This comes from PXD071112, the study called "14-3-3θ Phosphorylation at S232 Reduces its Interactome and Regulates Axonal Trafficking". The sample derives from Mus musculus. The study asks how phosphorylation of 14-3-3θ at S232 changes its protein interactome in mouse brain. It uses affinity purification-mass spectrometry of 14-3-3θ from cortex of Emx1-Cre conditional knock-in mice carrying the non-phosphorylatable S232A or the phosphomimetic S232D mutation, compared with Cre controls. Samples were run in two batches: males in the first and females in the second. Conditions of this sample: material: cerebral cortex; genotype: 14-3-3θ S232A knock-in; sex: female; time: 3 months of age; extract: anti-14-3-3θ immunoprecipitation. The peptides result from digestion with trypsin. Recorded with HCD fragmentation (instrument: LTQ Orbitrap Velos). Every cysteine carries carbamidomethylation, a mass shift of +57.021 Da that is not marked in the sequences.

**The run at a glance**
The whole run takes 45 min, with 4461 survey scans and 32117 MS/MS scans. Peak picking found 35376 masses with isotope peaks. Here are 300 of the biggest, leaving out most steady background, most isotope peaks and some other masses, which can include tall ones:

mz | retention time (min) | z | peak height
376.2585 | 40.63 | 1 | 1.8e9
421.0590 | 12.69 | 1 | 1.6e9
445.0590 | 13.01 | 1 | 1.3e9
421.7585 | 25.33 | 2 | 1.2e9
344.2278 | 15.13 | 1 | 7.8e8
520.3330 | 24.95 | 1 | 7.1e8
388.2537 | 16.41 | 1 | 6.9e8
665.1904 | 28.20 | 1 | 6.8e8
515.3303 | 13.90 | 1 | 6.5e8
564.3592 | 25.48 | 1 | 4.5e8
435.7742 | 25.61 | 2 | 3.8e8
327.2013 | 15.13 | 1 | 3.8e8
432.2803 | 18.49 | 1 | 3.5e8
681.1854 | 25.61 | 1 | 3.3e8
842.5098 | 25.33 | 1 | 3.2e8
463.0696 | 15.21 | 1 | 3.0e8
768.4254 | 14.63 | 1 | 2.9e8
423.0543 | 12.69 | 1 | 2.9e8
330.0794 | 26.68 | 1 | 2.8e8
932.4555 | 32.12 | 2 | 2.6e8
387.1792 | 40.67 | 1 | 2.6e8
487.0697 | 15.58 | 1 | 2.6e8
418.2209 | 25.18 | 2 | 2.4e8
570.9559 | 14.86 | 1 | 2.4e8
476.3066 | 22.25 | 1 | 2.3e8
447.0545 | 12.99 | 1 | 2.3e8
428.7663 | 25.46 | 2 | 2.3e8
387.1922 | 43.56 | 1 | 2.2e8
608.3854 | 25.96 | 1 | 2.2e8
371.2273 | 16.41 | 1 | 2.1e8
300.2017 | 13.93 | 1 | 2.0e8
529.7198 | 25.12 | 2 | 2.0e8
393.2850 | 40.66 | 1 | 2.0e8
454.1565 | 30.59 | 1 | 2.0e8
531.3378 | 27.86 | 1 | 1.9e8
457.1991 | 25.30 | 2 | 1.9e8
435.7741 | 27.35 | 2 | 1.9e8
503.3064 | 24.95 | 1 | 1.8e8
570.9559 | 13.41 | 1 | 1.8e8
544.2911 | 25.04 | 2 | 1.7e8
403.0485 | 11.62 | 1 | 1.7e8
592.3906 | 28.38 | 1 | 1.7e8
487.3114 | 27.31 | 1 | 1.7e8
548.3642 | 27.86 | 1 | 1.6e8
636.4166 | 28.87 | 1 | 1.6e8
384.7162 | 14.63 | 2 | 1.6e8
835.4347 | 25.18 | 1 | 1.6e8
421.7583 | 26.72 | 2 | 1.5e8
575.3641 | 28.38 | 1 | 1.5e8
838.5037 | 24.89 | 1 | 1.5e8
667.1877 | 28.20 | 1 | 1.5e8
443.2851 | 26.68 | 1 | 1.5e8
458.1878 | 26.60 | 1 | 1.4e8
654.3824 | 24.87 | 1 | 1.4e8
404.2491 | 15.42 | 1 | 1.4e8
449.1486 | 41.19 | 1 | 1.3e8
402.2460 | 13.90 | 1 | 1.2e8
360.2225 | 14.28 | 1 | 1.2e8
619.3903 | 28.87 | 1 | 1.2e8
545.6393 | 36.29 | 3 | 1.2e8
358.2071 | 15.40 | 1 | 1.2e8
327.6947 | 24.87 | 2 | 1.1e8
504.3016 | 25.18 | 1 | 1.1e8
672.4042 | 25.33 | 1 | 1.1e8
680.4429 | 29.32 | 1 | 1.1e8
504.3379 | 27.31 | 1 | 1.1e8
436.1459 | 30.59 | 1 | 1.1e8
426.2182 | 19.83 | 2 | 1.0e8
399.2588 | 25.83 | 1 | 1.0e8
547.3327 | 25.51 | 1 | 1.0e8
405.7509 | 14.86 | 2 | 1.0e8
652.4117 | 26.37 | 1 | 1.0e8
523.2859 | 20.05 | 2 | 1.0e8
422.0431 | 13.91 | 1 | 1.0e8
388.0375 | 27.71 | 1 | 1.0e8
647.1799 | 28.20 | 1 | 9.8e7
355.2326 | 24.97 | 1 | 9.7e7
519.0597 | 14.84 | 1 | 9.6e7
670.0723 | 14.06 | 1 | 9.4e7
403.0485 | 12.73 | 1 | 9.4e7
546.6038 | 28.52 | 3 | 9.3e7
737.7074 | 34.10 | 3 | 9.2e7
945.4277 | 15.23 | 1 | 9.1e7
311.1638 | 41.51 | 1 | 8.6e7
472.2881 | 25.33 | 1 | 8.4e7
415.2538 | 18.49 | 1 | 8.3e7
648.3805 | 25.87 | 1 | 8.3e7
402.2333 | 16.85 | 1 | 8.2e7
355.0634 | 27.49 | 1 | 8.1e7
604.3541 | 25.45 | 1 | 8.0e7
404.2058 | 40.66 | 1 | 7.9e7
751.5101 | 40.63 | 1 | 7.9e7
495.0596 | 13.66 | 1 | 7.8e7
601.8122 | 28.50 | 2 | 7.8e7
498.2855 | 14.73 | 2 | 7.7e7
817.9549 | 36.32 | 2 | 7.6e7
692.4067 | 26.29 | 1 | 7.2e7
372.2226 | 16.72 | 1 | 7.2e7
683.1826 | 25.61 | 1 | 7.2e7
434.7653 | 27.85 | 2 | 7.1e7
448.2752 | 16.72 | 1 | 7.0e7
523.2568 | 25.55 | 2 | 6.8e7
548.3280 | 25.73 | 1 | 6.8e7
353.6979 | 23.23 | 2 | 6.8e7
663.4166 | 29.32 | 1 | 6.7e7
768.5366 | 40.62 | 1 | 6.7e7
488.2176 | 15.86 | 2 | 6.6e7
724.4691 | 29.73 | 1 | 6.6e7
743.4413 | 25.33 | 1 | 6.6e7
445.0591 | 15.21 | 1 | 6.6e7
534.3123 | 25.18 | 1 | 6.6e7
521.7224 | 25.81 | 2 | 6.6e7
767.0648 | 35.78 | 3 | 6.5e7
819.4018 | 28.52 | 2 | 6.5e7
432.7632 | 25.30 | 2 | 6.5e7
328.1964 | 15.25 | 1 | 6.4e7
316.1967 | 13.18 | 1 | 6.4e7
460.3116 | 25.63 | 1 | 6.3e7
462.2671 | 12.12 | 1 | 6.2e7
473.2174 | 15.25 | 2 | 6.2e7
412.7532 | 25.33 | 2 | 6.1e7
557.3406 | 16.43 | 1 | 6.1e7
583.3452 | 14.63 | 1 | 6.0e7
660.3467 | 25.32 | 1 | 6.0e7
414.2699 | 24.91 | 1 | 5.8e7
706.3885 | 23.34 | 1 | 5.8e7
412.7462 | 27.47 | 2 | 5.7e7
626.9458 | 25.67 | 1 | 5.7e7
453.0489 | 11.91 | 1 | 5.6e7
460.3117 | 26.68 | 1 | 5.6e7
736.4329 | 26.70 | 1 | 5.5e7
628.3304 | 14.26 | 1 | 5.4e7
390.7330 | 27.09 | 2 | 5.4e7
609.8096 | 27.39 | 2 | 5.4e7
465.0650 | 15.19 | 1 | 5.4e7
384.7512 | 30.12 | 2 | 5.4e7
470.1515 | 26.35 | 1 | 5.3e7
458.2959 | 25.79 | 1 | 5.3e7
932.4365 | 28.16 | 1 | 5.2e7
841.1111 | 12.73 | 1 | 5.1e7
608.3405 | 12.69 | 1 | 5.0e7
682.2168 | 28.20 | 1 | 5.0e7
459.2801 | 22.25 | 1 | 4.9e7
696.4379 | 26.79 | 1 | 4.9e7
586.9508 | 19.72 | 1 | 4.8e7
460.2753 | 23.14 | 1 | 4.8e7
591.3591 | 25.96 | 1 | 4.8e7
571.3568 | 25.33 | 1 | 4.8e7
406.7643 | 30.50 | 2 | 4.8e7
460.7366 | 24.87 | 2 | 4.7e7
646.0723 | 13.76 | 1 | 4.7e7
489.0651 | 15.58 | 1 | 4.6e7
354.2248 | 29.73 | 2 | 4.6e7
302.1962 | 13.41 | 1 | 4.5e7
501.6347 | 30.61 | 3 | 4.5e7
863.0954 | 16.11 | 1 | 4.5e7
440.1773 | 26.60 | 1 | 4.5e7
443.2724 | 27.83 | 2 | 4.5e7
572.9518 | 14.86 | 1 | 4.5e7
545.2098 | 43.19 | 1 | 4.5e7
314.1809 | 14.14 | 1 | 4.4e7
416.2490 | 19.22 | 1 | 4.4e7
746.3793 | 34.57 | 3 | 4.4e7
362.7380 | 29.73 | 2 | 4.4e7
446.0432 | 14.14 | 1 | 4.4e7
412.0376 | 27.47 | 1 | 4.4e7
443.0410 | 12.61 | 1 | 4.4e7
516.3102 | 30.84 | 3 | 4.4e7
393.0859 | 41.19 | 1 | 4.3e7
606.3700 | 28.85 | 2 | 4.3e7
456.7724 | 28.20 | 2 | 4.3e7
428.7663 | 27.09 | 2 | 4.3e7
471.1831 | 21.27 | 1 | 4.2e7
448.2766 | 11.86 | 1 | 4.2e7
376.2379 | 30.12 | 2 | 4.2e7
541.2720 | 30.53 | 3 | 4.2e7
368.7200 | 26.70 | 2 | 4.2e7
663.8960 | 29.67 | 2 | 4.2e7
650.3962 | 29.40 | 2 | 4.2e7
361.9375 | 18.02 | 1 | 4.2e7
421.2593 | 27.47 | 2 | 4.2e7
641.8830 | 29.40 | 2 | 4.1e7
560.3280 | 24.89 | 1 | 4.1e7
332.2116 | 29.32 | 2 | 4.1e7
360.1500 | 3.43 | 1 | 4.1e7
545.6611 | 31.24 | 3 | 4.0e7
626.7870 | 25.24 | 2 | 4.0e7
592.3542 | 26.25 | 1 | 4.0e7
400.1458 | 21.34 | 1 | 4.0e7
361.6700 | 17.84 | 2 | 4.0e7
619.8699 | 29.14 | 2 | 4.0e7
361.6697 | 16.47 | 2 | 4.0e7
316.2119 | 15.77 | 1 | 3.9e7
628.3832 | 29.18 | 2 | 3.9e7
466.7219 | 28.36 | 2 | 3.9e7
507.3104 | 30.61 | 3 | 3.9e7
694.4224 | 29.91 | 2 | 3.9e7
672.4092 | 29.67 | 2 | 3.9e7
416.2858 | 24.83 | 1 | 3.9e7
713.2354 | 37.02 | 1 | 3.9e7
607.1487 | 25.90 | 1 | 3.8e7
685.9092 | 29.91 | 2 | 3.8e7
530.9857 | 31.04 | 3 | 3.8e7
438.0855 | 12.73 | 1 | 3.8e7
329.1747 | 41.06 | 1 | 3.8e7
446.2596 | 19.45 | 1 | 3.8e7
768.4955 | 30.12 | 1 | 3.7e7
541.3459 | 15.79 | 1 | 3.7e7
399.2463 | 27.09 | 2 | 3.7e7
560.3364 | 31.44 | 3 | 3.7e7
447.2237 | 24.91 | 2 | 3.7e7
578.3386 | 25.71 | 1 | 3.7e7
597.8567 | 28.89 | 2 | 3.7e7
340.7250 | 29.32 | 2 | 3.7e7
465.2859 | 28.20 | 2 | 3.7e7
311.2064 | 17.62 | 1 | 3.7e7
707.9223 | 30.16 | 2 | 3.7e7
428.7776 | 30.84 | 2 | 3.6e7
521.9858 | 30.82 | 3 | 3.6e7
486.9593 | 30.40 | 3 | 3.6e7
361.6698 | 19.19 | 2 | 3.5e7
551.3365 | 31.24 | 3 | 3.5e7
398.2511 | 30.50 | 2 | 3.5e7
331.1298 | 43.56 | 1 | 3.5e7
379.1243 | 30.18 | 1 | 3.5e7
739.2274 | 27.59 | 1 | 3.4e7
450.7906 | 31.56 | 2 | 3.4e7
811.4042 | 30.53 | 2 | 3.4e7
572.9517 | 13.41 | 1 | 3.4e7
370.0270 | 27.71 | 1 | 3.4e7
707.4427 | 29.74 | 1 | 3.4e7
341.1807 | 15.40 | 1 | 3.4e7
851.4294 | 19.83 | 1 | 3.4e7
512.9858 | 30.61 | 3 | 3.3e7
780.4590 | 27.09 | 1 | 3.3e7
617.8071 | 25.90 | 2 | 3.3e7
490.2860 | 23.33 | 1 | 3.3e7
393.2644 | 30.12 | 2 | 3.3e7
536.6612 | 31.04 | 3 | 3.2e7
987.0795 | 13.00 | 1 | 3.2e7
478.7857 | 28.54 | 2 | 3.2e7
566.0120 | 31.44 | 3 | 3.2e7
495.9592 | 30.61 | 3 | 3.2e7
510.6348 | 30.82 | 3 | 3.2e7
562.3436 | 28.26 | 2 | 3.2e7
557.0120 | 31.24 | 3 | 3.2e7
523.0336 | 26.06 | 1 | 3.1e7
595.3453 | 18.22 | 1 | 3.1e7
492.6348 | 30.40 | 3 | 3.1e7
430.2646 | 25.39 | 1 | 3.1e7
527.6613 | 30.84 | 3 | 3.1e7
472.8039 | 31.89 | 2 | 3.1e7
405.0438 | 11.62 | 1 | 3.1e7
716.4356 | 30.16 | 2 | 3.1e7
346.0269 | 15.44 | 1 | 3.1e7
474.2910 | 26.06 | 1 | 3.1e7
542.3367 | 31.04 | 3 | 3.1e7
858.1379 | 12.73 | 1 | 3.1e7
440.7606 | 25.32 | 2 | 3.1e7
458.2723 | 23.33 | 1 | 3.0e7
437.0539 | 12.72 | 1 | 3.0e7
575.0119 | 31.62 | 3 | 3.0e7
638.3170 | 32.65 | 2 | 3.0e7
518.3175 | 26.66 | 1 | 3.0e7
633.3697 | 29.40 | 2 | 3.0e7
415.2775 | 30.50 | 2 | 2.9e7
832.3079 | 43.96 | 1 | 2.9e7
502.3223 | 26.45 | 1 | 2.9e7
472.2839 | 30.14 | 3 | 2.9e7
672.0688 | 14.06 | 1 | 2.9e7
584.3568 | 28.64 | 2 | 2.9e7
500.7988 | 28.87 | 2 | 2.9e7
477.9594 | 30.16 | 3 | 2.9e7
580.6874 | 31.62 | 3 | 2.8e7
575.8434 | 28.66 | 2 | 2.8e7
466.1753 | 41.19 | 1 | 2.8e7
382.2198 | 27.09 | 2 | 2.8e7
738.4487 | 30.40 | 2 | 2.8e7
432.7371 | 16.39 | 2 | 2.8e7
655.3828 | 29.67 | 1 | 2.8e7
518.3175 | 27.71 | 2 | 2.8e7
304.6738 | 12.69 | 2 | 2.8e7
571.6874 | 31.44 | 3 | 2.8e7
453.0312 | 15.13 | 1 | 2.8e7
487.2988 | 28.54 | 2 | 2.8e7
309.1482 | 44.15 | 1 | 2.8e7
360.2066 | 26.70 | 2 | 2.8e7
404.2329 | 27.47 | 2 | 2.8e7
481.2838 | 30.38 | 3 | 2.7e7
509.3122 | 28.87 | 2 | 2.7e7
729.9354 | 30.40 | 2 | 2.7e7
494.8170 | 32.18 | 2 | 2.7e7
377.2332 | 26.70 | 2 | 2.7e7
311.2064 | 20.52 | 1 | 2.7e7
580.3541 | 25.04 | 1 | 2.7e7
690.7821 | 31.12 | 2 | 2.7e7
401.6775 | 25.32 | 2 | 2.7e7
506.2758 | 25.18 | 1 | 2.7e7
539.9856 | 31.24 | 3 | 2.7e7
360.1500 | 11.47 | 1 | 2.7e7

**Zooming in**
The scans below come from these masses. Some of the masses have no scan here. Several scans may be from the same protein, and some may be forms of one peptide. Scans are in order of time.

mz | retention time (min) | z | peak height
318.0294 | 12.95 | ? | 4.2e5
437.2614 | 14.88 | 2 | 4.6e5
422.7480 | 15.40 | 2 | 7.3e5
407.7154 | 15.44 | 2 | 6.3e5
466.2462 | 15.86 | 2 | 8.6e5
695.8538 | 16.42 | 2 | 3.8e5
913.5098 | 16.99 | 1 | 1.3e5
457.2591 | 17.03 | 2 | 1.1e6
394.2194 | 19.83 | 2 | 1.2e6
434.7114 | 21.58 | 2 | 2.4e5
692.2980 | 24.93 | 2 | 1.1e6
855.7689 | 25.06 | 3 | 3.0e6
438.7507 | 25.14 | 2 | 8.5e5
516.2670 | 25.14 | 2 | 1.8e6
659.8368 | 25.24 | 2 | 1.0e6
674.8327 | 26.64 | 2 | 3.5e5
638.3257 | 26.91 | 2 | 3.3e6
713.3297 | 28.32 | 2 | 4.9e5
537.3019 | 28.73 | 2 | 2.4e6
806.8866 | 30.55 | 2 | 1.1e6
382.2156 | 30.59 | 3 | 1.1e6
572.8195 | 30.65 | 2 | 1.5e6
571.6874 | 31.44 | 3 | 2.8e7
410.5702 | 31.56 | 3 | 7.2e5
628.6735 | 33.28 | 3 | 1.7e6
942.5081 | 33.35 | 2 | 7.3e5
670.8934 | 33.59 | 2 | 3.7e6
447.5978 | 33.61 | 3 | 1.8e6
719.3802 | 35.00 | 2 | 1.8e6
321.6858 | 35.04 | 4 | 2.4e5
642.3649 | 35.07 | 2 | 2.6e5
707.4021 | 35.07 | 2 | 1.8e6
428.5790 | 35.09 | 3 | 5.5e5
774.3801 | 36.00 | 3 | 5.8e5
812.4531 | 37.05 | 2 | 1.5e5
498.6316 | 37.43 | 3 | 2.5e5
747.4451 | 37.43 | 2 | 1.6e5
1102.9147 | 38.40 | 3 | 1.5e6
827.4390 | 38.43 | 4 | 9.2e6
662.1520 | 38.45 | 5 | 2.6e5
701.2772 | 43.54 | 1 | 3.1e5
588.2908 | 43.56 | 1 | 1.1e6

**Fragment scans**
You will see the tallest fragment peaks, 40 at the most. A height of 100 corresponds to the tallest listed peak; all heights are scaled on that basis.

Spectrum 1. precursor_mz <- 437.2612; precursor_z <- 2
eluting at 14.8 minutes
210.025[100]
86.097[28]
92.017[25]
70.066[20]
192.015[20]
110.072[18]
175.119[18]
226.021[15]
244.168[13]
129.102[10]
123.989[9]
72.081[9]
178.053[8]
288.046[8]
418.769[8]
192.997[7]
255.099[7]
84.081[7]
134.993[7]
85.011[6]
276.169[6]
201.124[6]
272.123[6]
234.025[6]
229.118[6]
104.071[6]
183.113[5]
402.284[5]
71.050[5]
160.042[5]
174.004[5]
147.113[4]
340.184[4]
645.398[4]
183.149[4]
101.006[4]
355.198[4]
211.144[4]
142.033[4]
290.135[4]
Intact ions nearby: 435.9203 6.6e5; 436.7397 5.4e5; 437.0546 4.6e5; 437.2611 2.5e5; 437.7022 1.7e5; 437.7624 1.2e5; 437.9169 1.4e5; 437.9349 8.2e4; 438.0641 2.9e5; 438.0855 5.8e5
Assignment: LDSGVVKR
Confidence: very likely
Peak identities: Imm-L/I (86.097), y1 (175.119), Imm-V (72.081), Imm-K-NH3 (84.081), a2 (201.124), b2 (229.118), y3 (402.284), y6 (645.398)

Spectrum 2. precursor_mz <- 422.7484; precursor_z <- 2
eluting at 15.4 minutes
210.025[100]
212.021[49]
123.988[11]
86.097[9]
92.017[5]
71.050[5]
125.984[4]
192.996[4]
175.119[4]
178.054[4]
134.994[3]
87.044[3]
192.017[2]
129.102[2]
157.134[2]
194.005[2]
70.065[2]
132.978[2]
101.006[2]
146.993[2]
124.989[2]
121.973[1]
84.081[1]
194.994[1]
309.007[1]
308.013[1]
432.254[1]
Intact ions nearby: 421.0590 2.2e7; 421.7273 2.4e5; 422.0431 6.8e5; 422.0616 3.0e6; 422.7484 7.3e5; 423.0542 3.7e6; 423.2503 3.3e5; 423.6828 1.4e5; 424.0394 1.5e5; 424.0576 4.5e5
Assignment: IADLKER
Confidence: likely
Peak identities: Imm-L/I (86.097), y1 (175.119), a2 (157.134), Imm-K-NH3 (84.081), y3 (432.254)

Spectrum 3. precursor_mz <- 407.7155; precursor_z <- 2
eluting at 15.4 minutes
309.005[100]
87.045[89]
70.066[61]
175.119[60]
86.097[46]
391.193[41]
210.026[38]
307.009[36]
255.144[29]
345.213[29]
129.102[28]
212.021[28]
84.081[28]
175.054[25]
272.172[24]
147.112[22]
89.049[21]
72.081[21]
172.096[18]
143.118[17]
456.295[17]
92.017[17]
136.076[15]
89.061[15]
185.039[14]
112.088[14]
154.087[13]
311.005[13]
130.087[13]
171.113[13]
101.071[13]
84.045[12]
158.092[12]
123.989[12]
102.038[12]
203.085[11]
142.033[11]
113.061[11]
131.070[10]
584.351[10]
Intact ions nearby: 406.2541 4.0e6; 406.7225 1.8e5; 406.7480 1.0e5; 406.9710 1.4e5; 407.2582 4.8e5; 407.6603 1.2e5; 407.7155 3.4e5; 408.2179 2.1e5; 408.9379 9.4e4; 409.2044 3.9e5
Assignment: M[Oxidation]T[Dehydrated]QALPR
Confidence: very likely
Peak identities: Imm-P (70.066), y1 (175.119), Imm-L/I (86.097), y2-NH3 (255.144), y2 (272.172), y4 (456.295), Imm-R-NH3 (112.088), Imm-Q (101.071), Imm-Q-NH3 (84.045), y1-NH3 (158.092), a2 (203.085), y5 (584.351)

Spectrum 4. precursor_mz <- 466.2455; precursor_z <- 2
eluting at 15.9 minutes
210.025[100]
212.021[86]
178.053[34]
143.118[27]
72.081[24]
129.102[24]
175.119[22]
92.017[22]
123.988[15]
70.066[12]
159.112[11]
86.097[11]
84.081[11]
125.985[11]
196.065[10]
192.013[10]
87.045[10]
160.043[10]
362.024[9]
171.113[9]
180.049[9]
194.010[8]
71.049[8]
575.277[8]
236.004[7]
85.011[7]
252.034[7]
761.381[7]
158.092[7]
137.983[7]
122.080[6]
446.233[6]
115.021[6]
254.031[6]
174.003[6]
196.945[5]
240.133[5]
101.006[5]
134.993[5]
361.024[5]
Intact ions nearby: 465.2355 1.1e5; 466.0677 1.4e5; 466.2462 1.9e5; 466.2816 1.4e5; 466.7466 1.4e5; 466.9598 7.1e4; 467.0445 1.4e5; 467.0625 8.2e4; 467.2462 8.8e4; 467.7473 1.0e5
Assignment: AVSVEAAER
Confidence: near certain
Peak identities: a2 (143.118), Imm-V (72.081), y1 (175.119), b2 (171.113), y5 (575.277), y7 (761.381), y1-NH3 (158.092), y4 (446.233), b3-H2O (240.133)

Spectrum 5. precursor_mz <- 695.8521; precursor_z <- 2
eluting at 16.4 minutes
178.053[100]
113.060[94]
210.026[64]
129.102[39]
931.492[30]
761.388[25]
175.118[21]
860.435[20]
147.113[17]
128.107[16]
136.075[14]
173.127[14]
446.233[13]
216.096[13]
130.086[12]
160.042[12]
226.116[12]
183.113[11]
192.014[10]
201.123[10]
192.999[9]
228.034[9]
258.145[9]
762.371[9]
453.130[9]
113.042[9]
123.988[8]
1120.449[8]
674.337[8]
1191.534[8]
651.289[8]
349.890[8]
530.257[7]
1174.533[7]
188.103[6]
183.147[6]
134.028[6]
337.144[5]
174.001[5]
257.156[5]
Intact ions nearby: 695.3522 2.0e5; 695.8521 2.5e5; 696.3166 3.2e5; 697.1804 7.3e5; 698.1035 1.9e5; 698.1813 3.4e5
Assignment: NTDKAVSVEAAER with an M+1 precursor
Confidence: near certain
Peak identities: y9 (931.492), y7 (761.388), y1 (175.118), y8 (860.435), y4 (446.233), b2 (216.096), int. AVS (258.145), y6 (674.337), b5 (530.257), a2 (188.103)

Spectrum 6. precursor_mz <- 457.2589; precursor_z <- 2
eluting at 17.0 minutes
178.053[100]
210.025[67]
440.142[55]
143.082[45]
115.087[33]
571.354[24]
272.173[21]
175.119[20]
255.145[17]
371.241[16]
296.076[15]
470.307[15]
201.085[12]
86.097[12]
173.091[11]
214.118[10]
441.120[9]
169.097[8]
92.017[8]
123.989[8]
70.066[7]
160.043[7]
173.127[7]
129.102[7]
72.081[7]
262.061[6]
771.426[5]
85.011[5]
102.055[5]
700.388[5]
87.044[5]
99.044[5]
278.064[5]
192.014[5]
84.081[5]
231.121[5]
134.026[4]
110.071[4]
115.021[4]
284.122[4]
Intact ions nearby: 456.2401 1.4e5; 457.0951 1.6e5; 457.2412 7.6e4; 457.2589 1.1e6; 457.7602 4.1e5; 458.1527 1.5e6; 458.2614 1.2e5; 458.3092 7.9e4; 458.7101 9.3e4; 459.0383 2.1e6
Assignment: AAAETVVPR
Confidence: near certain
Peak identities: b2 (143.082), a2 (115.087), y5 (571.354), y2 (272.173), y1 (175.119), y2-NH3 (255.145), y3 (371.241), y4 (470.307), b3 (214.118), Imm-P (70.066), Imm-V (72.081), y7 (771.426), Imm-E (102.055), y6 (700.388)

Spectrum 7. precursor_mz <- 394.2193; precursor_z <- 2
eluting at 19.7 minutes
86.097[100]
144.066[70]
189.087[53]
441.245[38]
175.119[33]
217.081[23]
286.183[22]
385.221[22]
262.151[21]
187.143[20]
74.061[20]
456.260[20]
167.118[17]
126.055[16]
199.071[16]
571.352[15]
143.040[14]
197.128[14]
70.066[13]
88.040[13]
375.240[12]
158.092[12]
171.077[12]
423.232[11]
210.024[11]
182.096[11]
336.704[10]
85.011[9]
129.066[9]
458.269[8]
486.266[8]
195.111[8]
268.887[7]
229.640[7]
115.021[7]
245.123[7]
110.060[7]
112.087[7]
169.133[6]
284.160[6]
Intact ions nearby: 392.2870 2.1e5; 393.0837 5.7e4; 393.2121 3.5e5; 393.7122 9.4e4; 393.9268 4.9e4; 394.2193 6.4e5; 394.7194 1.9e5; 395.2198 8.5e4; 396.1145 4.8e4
Assignment: DTLP[Oxidation]GLR
Confidence: toss-up
Peak identities: Imm-L/I (86.097), a2 (189.087), y4-NH3 (441.245), y1 (175.119), b2 (217.081), y5^2 (286.183), precursor-H2O^2 (385.221), Imm-T (74.061), b2-H2O (199.071), y5 (571.352), Imm-P (70.066), a1 (88.040), y1-NH3 (158.092), int. P[Oxidation]G (171.077), y6^2 (336.704), y4 (458.269), y4^2 (229.640), Imm-R-NH3 (112.087), int. LP[Oxidation]G (284.160)

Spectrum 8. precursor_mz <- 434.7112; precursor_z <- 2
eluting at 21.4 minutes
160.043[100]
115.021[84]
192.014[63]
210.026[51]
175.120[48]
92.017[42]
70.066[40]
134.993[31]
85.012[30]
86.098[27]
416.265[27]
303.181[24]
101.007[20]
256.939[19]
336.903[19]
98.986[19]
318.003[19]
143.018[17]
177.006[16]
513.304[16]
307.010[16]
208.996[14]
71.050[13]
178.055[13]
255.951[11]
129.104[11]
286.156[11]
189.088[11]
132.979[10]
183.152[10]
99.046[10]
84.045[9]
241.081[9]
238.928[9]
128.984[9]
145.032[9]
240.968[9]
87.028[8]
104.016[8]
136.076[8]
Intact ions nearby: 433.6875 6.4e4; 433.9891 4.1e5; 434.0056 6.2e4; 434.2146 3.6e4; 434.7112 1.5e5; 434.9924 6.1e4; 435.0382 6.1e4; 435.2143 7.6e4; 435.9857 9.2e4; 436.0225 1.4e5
Assignment: [Gln->pyro-Glu]-QEDPLQR
Confidence: near certain
Peak identities: y1 (175.120), Imm-P (70.066), Imm-L/I (86.098), y3 (416.265), y2 (303.181), y4 (513.304), y2-NH3 (286.156), a1 (84.045), b2 (241.081)

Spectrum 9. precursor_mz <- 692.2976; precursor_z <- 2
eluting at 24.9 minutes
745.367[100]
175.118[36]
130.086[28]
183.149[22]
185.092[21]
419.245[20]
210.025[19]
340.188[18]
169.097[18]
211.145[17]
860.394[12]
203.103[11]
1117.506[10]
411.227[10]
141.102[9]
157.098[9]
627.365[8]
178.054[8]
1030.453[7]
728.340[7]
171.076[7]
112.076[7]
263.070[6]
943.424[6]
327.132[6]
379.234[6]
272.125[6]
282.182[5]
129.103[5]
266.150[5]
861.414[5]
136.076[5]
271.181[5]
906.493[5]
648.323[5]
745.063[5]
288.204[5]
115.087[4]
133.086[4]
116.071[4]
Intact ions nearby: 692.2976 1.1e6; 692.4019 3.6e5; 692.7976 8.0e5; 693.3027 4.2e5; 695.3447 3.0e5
Assignment: TTSSM[Oxidation]DPNDMLR
Confidence: near certain
Peak identities: y6 (745.367), y1 (175.118), b2-H2O (185.092), y3 (419.245), y7 (860.394), b2 (203.103), y6-NH3 (728.340), int. M[Oxidation]D (263.070), int. DPN (327.132), b3-H2O (272.125), y2 (288.204)

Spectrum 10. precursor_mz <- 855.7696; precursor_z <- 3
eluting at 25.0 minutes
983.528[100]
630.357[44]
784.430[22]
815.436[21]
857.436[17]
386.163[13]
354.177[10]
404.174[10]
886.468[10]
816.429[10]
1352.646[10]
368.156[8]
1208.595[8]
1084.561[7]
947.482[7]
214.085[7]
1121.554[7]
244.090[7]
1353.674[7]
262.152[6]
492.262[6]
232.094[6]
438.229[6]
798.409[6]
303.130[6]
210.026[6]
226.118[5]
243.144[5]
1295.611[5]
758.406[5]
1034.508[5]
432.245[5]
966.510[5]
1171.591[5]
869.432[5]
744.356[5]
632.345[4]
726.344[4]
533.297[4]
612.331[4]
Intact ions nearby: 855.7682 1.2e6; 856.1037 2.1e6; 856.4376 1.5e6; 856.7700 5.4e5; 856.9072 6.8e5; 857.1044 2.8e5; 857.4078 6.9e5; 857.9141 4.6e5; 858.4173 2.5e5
Assignment: unidentified

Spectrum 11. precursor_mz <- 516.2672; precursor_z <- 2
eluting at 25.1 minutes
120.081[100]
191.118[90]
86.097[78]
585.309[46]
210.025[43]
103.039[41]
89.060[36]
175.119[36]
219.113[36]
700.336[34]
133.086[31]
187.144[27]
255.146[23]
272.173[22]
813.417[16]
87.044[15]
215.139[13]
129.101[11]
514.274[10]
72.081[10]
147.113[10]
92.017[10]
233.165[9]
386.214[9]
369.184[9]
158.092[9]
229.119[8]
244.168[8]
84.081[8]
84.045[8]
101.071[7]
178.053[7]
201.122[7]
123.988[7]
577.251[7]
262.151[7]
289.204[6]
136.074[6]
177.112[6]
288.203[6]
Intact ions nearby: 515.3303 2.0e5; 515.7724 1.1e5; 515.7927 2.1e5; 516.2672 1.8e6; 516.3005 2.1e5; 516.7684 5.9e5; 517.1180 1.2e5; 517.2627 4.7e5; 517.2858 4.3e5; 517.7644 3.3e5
Assignment: AFLDAQNPR
Confidence: near certain
Peak identities: Imm-F (120.081), a2 (191.118), Imm-L/I (86.097), y5 (585.309), y1 (175.119), b2 (219.113), y6 (700.336), y2-NH3 (255.146), y2 (272.173), y7 (813.417), y4 (514.274), y3 (386.214), y3-NH3 (369.184), y1-NH3 (158.092), int. LD (229.119), Imm-Q-NH3 (84.045), Imm-Q (101.071), int. LD-CO (201.122)

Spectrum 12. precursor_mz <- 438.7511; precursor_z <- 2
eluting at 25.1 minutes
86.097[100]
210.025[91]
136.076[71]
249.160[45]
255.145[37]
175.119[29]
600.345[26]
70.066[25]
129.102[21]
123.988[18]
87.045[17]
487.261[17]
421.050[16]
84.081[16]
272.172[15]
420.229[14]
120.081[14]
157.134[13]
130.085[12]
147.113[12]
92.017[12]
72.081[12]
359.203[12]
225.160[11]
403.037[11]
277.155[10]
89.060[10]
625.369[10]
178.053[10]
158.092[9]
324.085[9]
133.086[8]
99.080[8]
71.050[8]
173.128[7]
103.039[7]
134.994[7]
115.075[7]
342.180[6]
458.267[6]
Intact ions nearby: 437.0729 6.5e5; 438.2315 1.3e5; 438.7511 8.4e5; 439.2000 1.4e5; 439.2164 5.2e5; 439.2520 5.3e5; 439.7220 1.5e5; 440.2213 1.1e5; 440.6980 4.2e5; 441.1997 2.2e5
Assignment: LYLQSPR
Confidence: near certain
Peak identities: Imm-L/I (86.097), Imm-Y (136.076), a2 (249.160), y2-NH3 (255.145), y1 (175.119), y5 (600.345), Imm-P (70.066), y4 (487.261), y2 (272.172), y3 (359.203), b2 (277.155), y1-NH3 (158.092), y3-NH3 (342.180)

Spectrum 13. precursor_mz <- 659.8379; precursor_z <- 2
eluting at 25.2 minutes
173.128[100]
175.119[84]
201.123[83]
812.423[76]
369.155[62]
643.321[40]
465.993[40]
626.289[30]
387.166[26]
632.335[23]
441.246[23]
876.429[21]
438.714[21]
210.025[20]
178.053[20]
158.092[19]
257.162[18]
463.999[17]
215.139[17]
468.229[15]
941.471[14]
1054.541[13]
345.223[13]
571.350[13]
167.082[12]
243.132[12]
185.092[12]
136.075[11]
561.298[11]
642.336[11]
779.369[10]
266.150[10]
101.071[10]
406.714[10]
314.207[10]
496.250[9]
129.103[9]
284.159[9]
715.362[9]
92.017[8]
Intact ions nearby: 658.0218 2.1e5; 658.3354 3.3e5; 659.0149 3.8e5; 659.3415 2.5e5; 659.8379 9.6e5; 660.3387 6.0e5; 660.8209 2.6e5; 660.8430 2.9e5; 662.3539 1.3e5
Assignment: TVIEPM[Oxidation]ASEGLR
Confidence: near certain
Peak identities: a2 (173.128), y1 (175.119), b2 (201.123), y8-CH4SO (812.423), y6 (632.335), y8 (876.429), y8^2 (438.714), y1-NH3 (158.092), int. IE-CO (215.139), y9-CH4SO (941.471), y3 (345.223), int. IE (243.132), y5 (561.298), y7 (779.369), y8-CH4SO^2 (406.714), b3 (314.207)

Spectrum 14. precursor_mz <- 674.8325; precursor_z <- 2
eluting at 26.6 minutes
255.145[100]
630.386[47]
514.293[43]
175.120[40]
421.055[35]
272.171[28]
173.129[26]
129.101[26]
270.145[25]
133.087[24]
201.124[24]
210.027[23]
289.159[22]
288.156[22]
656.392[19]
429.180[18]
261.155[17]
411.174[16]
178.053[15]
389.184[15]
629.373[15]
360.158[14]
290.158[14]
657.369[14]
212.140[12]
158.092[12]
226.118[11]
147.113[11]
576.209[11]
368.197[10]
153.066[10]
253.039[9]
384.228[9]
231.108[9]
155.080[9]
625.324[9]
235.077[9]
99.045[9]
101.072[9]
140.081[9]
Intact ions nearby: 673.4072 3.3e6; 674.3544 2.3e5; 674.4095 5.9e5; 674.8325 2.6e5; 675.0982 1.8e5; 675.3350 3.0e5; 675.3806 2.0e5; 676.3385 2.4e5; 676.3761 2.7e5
Assignment: [Gln->pyro-Glu]-QFTSM[Oxidation]LQPGVNK
Confidence: very likely
Peak identities: y5 (514.293), y1-H2O (129.101), b4-H2O (429.180), y2 (261.155), b3 (360.158), y1 (147.113), b5-H2O (576.209), y6-NH3 (625.324), Imm-Q (101.072)

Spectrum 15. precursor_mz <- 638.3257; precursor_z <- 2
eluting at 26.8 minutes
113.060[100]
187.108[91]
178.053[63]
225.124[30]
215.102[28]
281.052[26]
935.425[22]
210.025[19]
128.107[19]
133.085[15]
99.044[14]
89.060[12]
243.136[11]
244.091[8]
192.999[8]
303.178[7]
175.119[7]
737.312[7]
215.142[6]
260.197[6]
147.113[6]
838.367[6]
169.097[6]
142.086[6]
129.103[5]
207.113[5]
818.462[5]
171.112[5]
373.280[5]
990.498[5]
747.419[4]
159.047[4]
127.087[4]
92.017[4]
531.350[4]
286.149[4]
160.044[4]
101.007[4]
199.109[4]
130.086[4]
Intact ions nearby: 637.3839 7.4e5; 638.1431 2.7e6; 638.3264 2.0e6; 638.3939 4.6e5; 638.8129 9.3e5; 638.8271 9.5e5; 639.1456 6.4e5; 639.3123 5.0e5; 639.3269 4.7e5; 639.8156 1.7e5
Assignment: DVAGDASESALLK
Confidence: near certain
Peak identities: a2 (187.108), b2 (215.102), int. AGD (244.091), y2 (260.197), y1 (147.113), y1-H2O (129.103), y8 (818.462), y3 (373.280), y10 (990.498), y7 (747.419), y5 (531.350), y1-NH3 (130.086)

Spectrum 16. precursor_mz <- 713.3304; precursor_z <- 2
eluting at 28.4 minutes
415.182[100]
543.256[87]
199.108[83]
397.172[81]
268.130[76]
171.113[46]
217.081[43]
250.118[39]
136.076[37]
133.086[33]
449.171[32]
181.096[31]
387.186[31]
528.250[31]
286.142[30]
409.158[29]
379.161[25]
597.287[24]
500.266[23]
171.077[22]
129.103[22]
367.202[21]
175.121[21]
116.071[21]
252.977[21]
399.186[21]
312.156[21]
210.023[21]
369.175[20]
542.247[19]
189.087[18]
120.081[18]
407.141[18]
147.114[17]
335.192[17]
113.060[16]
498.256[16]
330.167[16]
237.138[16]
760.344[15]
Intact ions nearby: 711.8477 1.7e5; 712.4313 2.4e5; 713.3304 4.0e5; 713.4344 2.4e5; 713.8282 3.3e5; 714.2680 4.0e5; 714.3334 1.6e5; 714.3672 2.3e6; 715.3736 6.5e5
Assignment: STTNYVDFYSTK
Confidence: very likely
Peak identities: Imm-Y (136.076), b2-H2O (171.077), y1-H2O (129.103), b2 (189.087), Imm-F (120.081), y1 (147.114), y3 (335.192), y4 (498.256), y6 (760.344)

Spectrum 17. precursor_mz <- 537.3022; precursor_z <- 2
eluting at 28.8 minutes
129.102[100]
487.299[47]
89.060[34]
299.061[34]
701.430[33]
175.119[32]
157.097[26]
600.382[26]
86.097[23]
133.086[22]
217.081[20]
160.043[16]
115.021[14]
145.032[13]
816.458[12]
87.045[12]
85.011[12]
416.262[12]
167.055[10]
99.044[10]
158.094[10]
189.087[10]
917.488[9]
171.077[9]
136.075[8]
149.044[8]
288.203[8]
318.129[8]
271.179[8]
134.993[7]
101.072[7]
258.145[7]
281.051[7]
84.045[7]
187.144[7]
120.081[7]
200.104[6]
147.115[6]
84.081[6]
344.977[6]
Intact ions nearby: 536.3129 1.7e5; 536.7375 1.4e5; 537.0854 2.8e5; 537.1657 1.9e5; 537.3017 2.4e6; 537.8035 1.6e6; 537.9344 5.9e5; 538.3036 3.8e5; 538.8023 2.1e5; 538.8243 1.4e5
Assignment: GVTDTLAQIR
Confidence: near certain
Peak identities: a2 (129.102), y4 (487.299), y6 (701.430), y1 (175.119), b2 (157.097), y5 (600.382), Imm-L/I (86.097), int. TD (217.081), y7 (816.458), y3 (416.262), y1-NH3 (158.094), int. TD-CO (189.087), y2 (288.203), int. TDT (318.129), y2-NH3 (271.179), Imm-Q (101.072), b3 (258.145), Imm-Q-NH3 (84.045), int. AQ (200.104)

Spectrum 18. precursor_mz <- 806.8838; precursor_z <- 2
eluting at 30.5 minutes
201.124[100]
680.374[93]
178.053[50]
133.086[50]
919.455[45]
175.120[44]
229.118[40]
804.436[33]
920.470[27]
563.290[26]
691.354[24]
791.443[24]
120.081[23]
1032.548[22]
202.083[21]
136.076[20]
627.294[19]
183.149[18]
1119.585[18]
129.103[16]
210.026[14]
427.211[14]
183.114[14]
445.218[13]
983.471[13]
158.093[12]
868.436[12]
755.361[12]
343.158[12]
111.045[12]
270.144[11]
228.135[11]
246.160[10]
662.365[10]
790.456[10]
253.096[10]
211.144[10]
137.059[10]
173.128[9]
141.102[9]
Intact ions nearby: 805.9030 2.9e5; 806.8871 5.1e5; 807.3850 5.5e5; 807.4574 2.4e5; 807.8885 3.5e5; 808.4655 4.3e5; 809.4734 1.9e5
Assignment: DLNSSIDLQSFM[Oxidation]AR
Confidence: near certain
Peak identities: a2 (201.124), y1 (175.120), b2 (229.118), y7-CH4SO (804.436), y6-CH4SO (691.354), Imm-F (120.081), y9-CH4SO (1032.548), y5 (627.294), y10-CH4SO (1119.585), y8 (983.471), y1-NH3 (158.093), y7 (868.436), y6 (755.361), b3 (343.158), y2 (246.160)

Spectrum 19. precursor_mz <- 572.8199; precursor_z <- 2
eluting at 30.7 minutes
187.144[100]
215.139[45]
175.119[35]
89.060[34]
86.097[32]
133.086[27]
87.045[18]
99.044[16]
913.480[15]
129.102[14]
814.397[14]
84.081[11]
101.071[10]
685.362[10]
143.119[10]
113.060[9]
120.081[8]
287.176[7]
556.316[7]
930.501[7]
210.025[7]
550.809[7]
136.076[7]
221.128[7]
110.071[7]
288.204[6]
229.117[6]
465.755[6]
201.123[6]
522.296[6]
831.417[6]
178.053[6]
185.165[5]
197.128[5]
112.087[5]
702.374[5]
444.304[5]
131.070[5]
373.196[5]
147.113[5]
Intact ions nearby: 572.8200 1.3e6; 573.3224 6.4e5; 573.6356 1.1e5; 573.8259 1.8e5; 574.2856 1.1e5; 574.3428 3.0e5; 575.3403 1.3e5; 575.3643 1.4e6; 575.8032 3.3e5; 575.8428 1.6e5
Assignment: TLVEEERLR
Confidence: near certain
Peak identities: a2 (187.144), b2 (215.139), y1 (175.119), Imm-L/I (86.097), y7-NH3 (913.480), y5-NH3 (685.362), y4^2 (287.176), y4-NH3 (556.316), y7 (930.501), y2 (288.204), int. VE (229.117), y7^2 (465.755), int. VE-CO (201.123), y8^2 (522.296), b2-H2O (197.128), Imm-R-NH3 (112.087), y3 (444.304)

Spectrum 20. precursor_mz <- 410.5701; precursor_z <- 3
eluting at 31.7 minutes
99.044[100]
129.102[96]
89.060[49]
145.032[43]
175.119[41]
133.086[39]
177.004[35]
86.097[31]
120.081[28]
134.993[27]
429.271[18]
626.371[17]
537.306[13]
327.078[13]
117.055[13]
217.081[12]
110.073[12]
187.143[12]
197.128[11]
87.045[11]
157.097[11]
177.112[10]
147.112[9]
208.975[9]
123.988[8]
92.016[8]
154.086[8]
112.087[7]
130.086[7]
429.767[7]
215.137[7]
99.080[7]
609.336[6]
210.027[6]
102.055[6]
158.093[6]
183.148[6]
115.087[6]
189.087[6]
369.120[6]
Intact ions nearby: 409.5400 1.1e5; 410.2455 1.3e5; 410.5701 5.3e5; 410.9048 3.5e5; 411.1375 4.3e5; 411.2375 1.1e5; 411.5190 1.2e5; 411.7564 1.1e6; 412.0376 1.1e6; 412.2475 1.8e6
Assignment: GVTDTLAQIRR
Confidence: very likely
Peak identities: a2 (129.102), y1 (175.119), Imm-L/I (86.097), y7^2 (429.271), y5-NH3 (626.371), y9^2 (537.306), b2 (157.097), Imm-R-NH3 (112.087), y1-NH3 (158.093)

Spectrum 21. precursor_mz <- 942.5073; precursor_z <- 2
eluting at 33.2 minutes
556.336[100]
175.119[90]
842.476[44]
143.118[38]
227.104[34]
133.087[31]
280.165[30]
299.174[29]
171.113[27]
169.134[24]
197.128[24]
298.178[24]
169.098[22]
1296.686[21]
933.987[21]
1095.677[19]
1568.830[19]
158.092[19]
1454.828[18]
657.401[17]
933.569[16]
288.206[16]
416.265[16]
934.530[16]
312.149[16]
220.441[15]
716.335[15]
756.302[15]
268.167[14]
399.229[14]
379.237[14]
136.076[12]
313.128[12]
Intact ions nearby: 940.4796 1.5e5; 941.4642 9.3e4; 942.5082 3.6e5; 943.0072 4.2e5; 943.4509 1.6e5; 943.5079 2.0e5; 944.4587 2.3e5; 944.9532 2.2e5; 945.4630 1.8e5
Assignment: GLQNSASDLRGQLQQLR
Confidence: near certain
Peak identities: y9^2 (556.336), y1 (175.119), y7 (842.476), a2 (143.118), b3 (299.174), b2 (171.113), y11-NH3 (1296.686), precursor-NH3^2 (933.987), y14-NH3 (1568.830), y1-NH3 (158.092), y5 (657.401), y2 (288.206), y3 (416.265), b8-NH3 (756.302), y3-NH3 (399.229)

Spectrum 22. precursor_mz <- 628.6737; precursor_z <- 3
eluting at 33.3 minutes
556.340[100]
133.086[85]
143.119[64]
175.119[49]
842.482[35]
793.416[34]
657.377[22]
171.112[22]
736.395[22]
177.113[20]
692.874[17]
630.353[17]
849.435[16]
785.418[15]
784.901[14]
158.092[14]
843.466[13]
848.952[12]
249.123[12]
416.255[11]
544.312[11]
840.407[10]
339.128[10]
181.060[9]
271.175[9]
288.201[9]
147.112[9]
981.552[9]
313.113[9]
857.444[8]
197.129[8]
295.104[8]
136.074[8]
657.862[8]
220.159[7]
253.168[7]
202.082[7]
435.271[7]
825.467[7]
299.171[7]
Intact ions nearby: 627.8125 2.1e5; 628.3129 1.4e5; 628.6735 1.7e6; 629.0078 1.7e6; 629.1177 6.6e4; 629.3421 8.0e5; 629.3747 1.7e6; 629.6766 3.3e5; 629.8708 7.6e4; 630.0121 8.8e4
The same neutral mass as scan 21, in a different charge state and at about the same time. The peaks in common include scan 21's b2, b3, y1, y2, y3, y7 and y9^2.
Assignment: GLQNSASDLRGQLQQLR
Confidence: near certain
Peak identities: y9^2 (556.340), a2 (143.119), y1 (175.119), y7 (842.482), y14^2 (793.416), y11^2 (657.377), b2 (171.112), y13^2 (736.395), y12^2 (692.874), y14-NH3^2 (784.901), y1-NH3 (158.092), y15-NH3^2 (848.952), y3 (416.255), y4 (544.312), a3 (271.175), y2 (288.201), y8-NH3 (981.552), y15^2 (857.444), int. NS (202.082), y7-NH3 (825.467), b3 (299.171)

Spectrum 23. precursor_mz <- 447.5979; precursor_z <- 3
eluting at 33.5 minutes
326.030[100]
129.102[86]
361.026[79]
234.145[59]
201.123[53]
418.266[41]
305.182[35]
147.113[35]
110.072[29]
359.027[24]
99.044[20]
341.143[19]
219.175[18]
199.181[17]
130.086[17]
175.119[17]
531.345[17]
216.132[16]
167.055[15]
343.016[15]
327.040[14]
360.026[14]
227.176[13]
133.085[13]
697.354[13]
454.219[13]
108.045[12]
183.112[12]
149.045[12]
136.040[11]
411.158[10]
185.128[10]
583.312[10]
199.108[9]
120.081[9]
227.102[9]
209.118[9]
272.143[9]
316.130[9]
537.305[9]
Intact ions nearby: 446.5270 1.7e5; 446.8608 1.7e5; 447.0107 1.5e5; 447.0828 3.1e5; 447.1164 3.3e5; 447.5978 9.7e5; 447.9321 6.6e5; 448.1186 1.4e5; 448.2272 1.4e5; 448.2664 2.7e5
Assignment: DLKPENLLLASK
Confidence: near certain
Peak identities: y1-H2O (129.102), y2 (234.145), a2 (201.123), y4 (418.266), y3 (305.182), y1 (147.113), int. PEN (341.143), y1-NH3 (130.086), y5 (531.345), y2-H2O (216.132), b6 (697.354), b5 (583.312)

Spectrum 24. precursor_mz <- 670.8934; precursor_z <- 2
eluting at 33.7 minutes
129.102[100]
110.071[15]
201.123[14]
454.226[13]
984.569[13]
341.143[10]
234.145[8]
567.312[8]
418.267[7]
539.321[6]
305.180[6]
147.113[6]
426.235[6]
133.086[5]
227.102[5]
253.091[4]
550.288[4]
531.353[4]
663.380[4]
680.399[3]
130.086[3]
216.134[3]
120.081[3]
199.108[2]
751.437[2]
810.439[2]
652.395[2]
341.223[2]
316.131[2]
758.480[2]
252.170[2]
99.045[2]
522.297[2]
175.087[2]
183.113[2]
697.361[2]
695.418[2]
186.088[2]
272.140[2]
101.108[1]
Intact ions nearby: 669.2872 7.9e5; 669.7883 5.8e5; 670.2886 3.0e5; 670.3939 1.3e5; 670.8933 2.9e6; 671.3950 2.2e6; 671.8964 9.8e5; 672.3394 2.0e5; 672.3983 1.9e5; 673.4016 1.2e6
The same neutral mass as scan 23, at another charge and at about the same time. Recurring here: that scan's b6, y1, y2, y3, y4 and y5.
Assignment: DLKPENLLLASK
Confidence: near certain
Peak identities: y1-H2O (129.102), a2 (201.123), y9 (984.569), y2 (234.145), int. PENLL (567.312), y4 (418.267), y3 (305.180), y1 (147.113), y5 (531.353), int. PENLLL (680.399), y1-NH3 (130.086), y2-H2O (216.134), b7 (810.439), y7 (758.480), b6 (697.361), Imm-K (101.108)

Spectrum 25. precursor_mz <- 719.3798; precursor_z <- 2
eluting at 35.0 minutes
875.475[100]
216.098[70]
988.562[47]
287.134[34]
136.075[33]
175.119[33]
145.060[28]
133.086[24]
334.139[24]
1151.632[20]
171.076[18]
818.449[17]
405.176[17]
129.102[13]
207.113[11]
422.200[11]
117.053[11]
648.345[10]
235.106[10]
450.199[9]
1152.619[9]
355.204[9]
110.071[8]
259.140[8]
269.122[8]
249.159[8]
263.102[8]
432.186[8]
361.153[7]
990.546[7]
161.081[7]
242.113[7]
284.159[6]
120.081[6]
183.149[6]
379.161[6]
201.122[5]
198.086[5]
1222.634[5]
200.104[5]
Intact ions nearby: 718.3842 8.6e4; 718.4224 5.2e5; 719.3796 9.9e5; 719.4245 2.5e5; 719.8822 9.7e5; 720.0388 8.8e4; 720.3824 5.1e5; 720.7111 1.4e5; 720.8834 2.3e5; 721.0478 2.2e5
Assignment: SGAAYIGGICSLLR
Confidence: near certain
Peak identities: y8 (875.475), b3 (216.098), y9 (988.562), b4 (287.134), Imm-Y (136.075), y1 (175.119), b2 (145.060), y10 (1151.632), y7 (818.449), int. AY-CO (207.113), a5 (422.200), y5 (648.345), int. AY (235.106), b5 (450.199), a4 (259.140), b4-H2O (269.122), b5-H2O (432.186), int. ICS (361.153), int. SL (201.122), b3-H2O (198.086), int. GAA (200.104)

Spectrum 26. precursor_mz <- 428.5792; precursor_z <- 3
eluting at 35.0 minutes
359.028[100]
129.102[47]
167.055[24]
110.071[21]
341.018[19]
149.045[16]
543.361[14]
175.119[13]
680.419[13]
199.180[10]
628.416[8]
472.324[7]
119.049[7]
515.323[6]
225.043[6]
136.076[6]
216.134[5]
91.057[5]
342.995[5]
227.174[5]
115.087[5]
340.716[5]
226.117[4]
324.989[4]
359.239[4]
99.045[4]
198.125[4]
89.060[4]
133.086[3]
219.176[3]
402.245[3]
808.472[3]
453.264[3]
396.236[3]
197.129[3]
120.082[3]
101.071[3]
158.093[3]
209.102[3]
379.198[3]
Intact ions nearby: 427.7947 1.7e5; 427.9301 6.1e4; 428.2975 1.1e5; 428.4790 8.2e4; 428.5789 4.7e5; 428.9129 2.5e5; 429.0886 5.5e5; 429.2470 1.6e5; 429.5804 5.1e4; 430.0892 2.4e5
Assignment: SKYPQHALALR
Confidence: near certain
Peak identities: Imm-H (110.071), y5 (543.361), y1 (175.119), y6 (680.419), y4 (472.324), Imm-Y (136.076), b2 (216.134), y6^2 (340.716), y3 (359.239), b2-H2O (198.125), y7 (808.472), y8^2 (453.264), Imm-Q (101.071), y1-NH3 (158.093), b3 (379.198)

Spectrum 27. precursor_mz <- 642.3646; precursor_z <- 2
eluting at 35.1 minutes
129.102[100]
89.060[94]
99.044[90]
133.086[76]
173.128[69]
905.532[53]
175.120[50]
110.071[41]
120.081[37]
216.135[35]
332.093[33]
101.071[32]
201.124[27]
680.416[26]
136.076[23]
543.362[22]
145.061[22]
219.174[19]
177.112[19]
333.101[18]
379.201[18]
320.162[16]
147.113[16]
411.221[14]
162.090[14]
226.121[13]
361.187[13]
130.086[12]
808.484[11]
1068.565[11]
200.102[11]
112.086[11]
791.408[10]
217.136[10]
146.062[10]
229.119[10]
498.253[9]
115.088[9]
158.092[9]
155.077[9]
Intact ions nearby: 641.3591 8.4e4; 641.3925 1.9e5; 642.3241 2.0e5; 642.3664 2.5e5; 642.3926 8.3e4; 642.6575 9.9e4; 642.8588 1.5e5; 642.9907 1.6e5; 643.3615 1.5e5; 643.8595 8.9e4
The same neutral mass as scan 26, at another charge and at about the same time. Shared peaks include scan 26's b2, b3, y1, y5, y6 and y7.
Assignment: SKYPQHALALR
Confidence: near certain
Peak identities: y8 (905.532), y1 (175.120), Imm-H (110.071), b2 (216.135), Imm-Q (101.071), y6 (680.416), Imm-Y (136.076), y5 (543.362), b3 (379.201), b3-H2O (361.187), y7 (808.484), Imm-R-NH3 (112.086), y1-NH3 (158.092)

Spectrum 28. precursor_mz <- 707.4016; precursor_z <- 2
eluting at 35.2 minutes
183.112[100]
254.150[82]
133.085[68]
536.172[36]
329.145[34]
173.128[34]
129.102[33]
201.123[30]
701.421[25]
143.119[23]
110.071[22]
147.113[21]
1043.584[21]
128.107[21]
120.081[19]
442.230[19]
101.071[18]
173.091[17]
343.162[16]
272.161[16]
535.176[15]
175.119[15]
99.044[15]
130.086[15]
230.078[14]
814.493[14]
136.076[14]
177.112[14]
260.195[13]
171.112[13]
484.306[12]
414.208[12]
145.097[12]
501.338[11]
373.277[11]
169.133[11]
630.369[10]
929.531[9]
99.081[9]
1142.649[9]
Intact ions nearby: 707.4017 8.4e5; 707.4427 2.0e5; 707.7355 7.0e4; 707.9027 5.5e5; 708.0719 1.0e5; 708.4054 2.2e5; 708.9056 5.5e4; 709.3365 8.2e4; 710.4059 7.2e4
Assignment: VTAVNDIAEQLLK
Confidence: near certain
Peak identities: b2-H2O (183.112), b3-H2O (254.150), int. VND (329.145), a2 (173.128), y1-H2O (129.102), b2 (201.123), y6 (701.421), int. AV-CO (143.119), y1 (147.113), y9 (1043.584), int. VNDI (442.230), Imm-Q (101.071), int. TA (173.091), int. NDI (343.162), b3 (272.161), y1-NH3 (130.086), int. ND (230.078), y7 (814.493), y2 (260.195), int. AV (171.112), y4-NH3 (484.306), int. TA-CO (145.097), y4 (501.338), y3 (373.277), y8 (929.531), y10 (1142.649)

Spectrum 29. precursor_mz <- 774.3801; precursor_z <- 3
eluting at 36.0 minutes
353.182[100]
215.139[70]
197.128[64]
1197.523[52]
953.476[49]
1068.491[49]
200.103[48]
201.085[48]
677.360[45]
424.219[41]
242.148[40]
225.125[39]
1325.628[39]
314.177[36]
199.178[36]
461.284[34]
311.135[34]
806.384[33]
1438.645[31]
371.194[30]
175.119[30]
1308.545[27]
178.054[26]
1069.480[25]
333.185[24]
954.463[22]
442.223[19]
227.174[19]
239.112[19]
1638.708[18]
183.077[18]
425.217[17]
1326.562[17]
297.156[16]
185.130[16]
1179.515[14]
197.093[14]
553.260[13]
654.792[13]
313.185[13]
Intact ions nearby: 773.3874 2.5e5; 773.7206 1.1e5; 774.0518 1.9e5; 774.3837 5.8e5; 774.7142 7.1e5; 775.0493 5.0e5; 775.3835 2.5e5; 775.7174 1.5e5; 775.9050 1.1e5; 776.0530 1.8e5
Assignment: ELQAQIAELQEDFESEKASR
Confidence: near certain
Peak identities: b3-H2O (353.182), a2 (215.139), y10 (1197.523), y8 (953.476), y9 (1068.491), int. QA (200.103), int. AE (201.085), y6 (677.360), b4-H2O (424.219), int. LQ (242.148), b2-H2O (225.125), y4 (461.284), y7 (806.384), b3 (371.194), y1 (175.119), y11-NH3 (1308.545), y3 (333.185), b4 (442.223), int. AE-H2O (183.077), int. IA (185.130), y10-H2O (1179.515), b5-NH3 (553.260), y11-NH3^2 (654.792), int. LQA (313.185)

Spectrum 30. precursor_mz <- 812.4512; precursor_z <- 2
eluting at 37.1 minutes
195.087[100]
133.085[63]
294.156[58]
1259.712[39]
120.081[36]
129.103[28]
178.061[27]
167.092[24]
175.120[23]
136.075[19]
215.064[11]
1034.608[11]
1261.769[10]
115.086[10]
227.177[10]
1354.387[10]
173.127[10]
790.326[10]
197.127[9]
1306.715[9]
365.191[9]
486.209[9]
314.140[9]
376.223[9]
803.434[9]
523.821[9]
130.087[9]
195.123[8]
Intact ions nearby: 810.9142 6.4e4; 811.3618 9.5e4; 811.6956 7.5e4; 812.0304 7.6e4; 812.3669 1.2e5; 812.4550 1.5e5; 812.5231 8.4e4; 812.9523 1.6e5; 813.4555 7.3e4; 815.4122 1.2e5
Assignment: GHVAPQNTFLGTIIR
Confidence: very likely
Peak identities: b2 (195.087), b3 (294.156), y11 (1259.712), Imm-F (120.081), a2 (167.092), y1 (175.120), y9 (1034.608), int. II (227.177), b4 (365.191), precursor-H2O^2 (803.434)

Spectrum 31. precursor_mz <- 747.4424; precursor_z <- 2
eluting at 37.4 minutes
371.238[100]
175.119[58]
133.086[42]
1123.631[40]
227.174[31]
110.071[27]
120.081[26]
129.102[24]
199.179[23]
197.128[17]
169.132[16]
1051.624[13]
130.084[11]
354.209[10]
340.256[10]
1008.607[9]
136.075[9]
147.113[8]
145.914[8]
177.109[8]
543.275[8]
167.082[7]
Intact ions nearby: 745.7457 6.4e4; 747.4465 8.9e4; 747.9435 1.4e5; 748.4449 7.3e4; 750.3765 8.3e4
Assignment: LLLLLNRGDDPVR
Confidence: very likely
Peak identities: y3 (371.238), y1 (175.119), b10 (1123.631), b2 (227.174), a2 (199.179), int. PV (197.128), int. PV-CO (169.132), y3-NH3 (354.209), b3 (340.256), b9 (1008.607)

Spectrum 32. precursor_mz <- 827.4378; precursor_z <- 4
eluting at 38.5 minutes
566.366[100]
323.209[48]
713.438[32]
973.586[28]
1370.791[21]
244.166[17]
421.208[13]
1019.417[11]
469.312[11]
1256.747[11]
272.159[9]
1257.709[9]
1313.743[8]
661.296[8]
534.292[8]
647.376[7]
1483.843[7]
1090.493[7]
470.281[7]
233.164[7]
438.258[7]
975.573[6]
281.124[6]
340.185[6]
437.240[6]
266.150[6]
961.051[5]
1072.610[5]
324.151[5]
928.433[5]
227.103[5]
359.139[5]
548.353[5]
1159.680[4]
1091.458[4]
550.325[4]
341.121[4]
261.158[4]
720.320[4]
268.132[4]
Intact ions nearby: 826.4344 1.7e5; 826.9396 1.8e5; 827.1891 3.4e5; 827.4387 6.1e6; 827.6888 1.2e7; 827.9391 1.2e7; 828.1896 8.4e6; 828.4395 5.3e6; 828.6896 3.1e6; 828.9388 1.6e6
Assignment: TVAPSTCSKPTCPPPELLGGPSVFIFPPKPK
Confidence: very likely
Peak identities: y5 (566.366), int. PPK (323.209), y6 (713.438), y8 (973.586), y13 (1370.791), y2 (244.166), int. PPPE (421.208), y4 (469.312), y11 (1256.747), b3 (272.159), y12 (1313.743), int. PSTCSK (661.296), int. PPPEL (534.292), int. PPPELL (647.376), y14 (1483.843), int. FI-CO (233.164), int. PEL (340.185), int. PPEL (437.240), int. PE (227.103), int. PTC (359.139), y10 (1159.680), int. PPELL (550.325), int. FI (261.158)

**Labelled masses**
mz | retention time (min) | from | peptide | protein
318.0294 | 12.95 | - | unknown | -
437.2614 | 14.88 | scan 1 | LDSGVVKR | Dclk1 (or a close relative)
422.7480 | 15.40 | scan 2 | IADLKER (uncertain) | Sptbn2, if the peptide is right
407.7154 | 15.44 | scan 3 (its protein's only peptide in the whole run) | M[Oxidation]T[Dehydrated]QALPR | Syn1 (rests on one peptide)
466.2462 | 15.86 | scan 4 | AVSVEAAER | Srcin1
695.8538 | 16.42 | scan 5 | NTDKAVSVEAAER with an M+1 precursor | Srcin1
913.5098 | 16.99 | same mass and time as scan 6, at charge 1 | AAAETVVPR | Nckipsd
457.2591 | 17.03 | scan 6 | AAAETVVPR | Nckipsd
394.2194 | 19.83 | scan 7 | DTLP[Oxidation]GLR (uncertain) | Dnm1, if the peptide is right
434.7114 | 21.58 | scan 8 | [Gln->pyro-Glu]-QEDPLQR | Srcin1
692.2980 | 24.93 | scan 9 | TTSSM[Oxidation]DPNDMLR | Mark1
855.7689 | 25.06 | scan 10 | unknown | -
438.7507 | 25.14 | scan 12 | LYLQSPR | Pkp4
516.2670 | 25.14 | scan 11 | AFLDAQNPR | Tiam1
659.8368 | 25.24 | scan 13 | TVIEPM[Oxidation]ASEGLR | Atp2b1
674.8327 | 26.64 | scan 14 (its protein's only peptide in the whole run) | [Gln->pyro-Glu]-QFTSM[Oxidation]LQPGVNK | Hcn1 (rests on one peptide)
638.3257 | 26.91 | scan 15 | DVAGDASESALLK | Atp1a3
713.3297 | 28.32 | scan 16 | STTNYVDFYSTK | Pkp4
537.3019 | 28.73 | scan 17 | GVTDTLAQIR | Srcin1
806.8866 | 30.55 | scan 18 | DLNSSIDLQSFM[Oxidation]AR | Syngap1
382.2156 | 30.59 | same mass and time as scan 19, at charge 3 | TLVEEERLR | Srcin1
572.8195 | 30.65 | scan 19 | TLVEEERLR | Srcin1
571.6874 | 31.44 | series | probably an ethoxylated polymer, one of a series with steps of C2H4O | -
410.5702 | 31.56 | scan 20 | GVTDTLAQIRR | Srcin1
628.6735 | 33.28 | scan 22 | GLQNSASDLRGQLQQLR | Srcin1
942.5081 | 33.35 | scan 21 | GLQNSASDLRGQLQQLR | Srcin1
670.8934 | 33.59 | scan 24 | DLKPENLLLASK | Camk2a (or a close relative)
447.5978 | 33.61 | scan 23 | DLKPENLLLASK | Camk2a (or a close relative)
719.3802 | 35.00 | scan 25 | SGAAYIGGICSLLR | Adam22
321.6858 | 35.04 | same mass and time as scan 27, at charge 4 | SKYPQHALALR | Srcin1
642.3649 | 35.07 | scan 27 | SKYPQHALALR | Srcin1
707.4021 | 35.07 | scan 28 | VTAVNDIAEQLLK | Sptbn2
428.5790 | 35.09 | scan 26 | SKYPQHALALR | Srcin1
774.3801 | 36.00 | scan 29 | ELQAQIAELQEDFESEKASR | Myh10
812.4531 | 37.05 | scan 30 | GHVAPQNTFLGTIIR | Kcnh7
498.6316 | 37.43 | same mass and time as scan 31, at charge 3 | LLLLLNRGDDPVR | Nckipsd
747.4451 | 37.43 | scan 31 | LLLLLNRGDDPVR | Nckipsd
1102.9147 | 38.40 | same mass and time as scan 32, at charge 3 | TVAPSTCSKPTCPPPELLGGPSVFIFPPKPK | -
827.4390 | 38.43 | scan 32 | TVAPSTCSKPTCPPPELLGGPSVFIFPPKPK | -
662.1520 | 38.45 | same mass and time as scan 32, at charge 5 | TVAPSTCSKPTCPPPELLGGPSVFIFPPKPK | -
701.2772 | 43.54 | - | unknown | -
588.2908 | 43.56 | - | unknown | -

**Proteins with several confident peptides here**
- Scans 4, 5, 8, 17, 19, 20, 21, 22, 26 and 27: 8 peptides of SRC kinase signaling inhibitor 1 (Srcin1, Q9QWI6). These scans cover residues 123-133, 723-739, 771-777, 780-788, 884-894 and 968-980 of its 1250 residues.
- Scans 6 and 31: 2 peptides of NCK-interacting protein with SH3 domain (Nckipsd, Q9ESJ4). These scans cover residues 294-302 and 582-594 of its 714 residues.
- Scans 12 and 16: 2 peptides of Plakophilin-4 (Pkp4, Q68FH0). These scans cover residues 1129-1135 and 1162-1173 of its 1190 residues.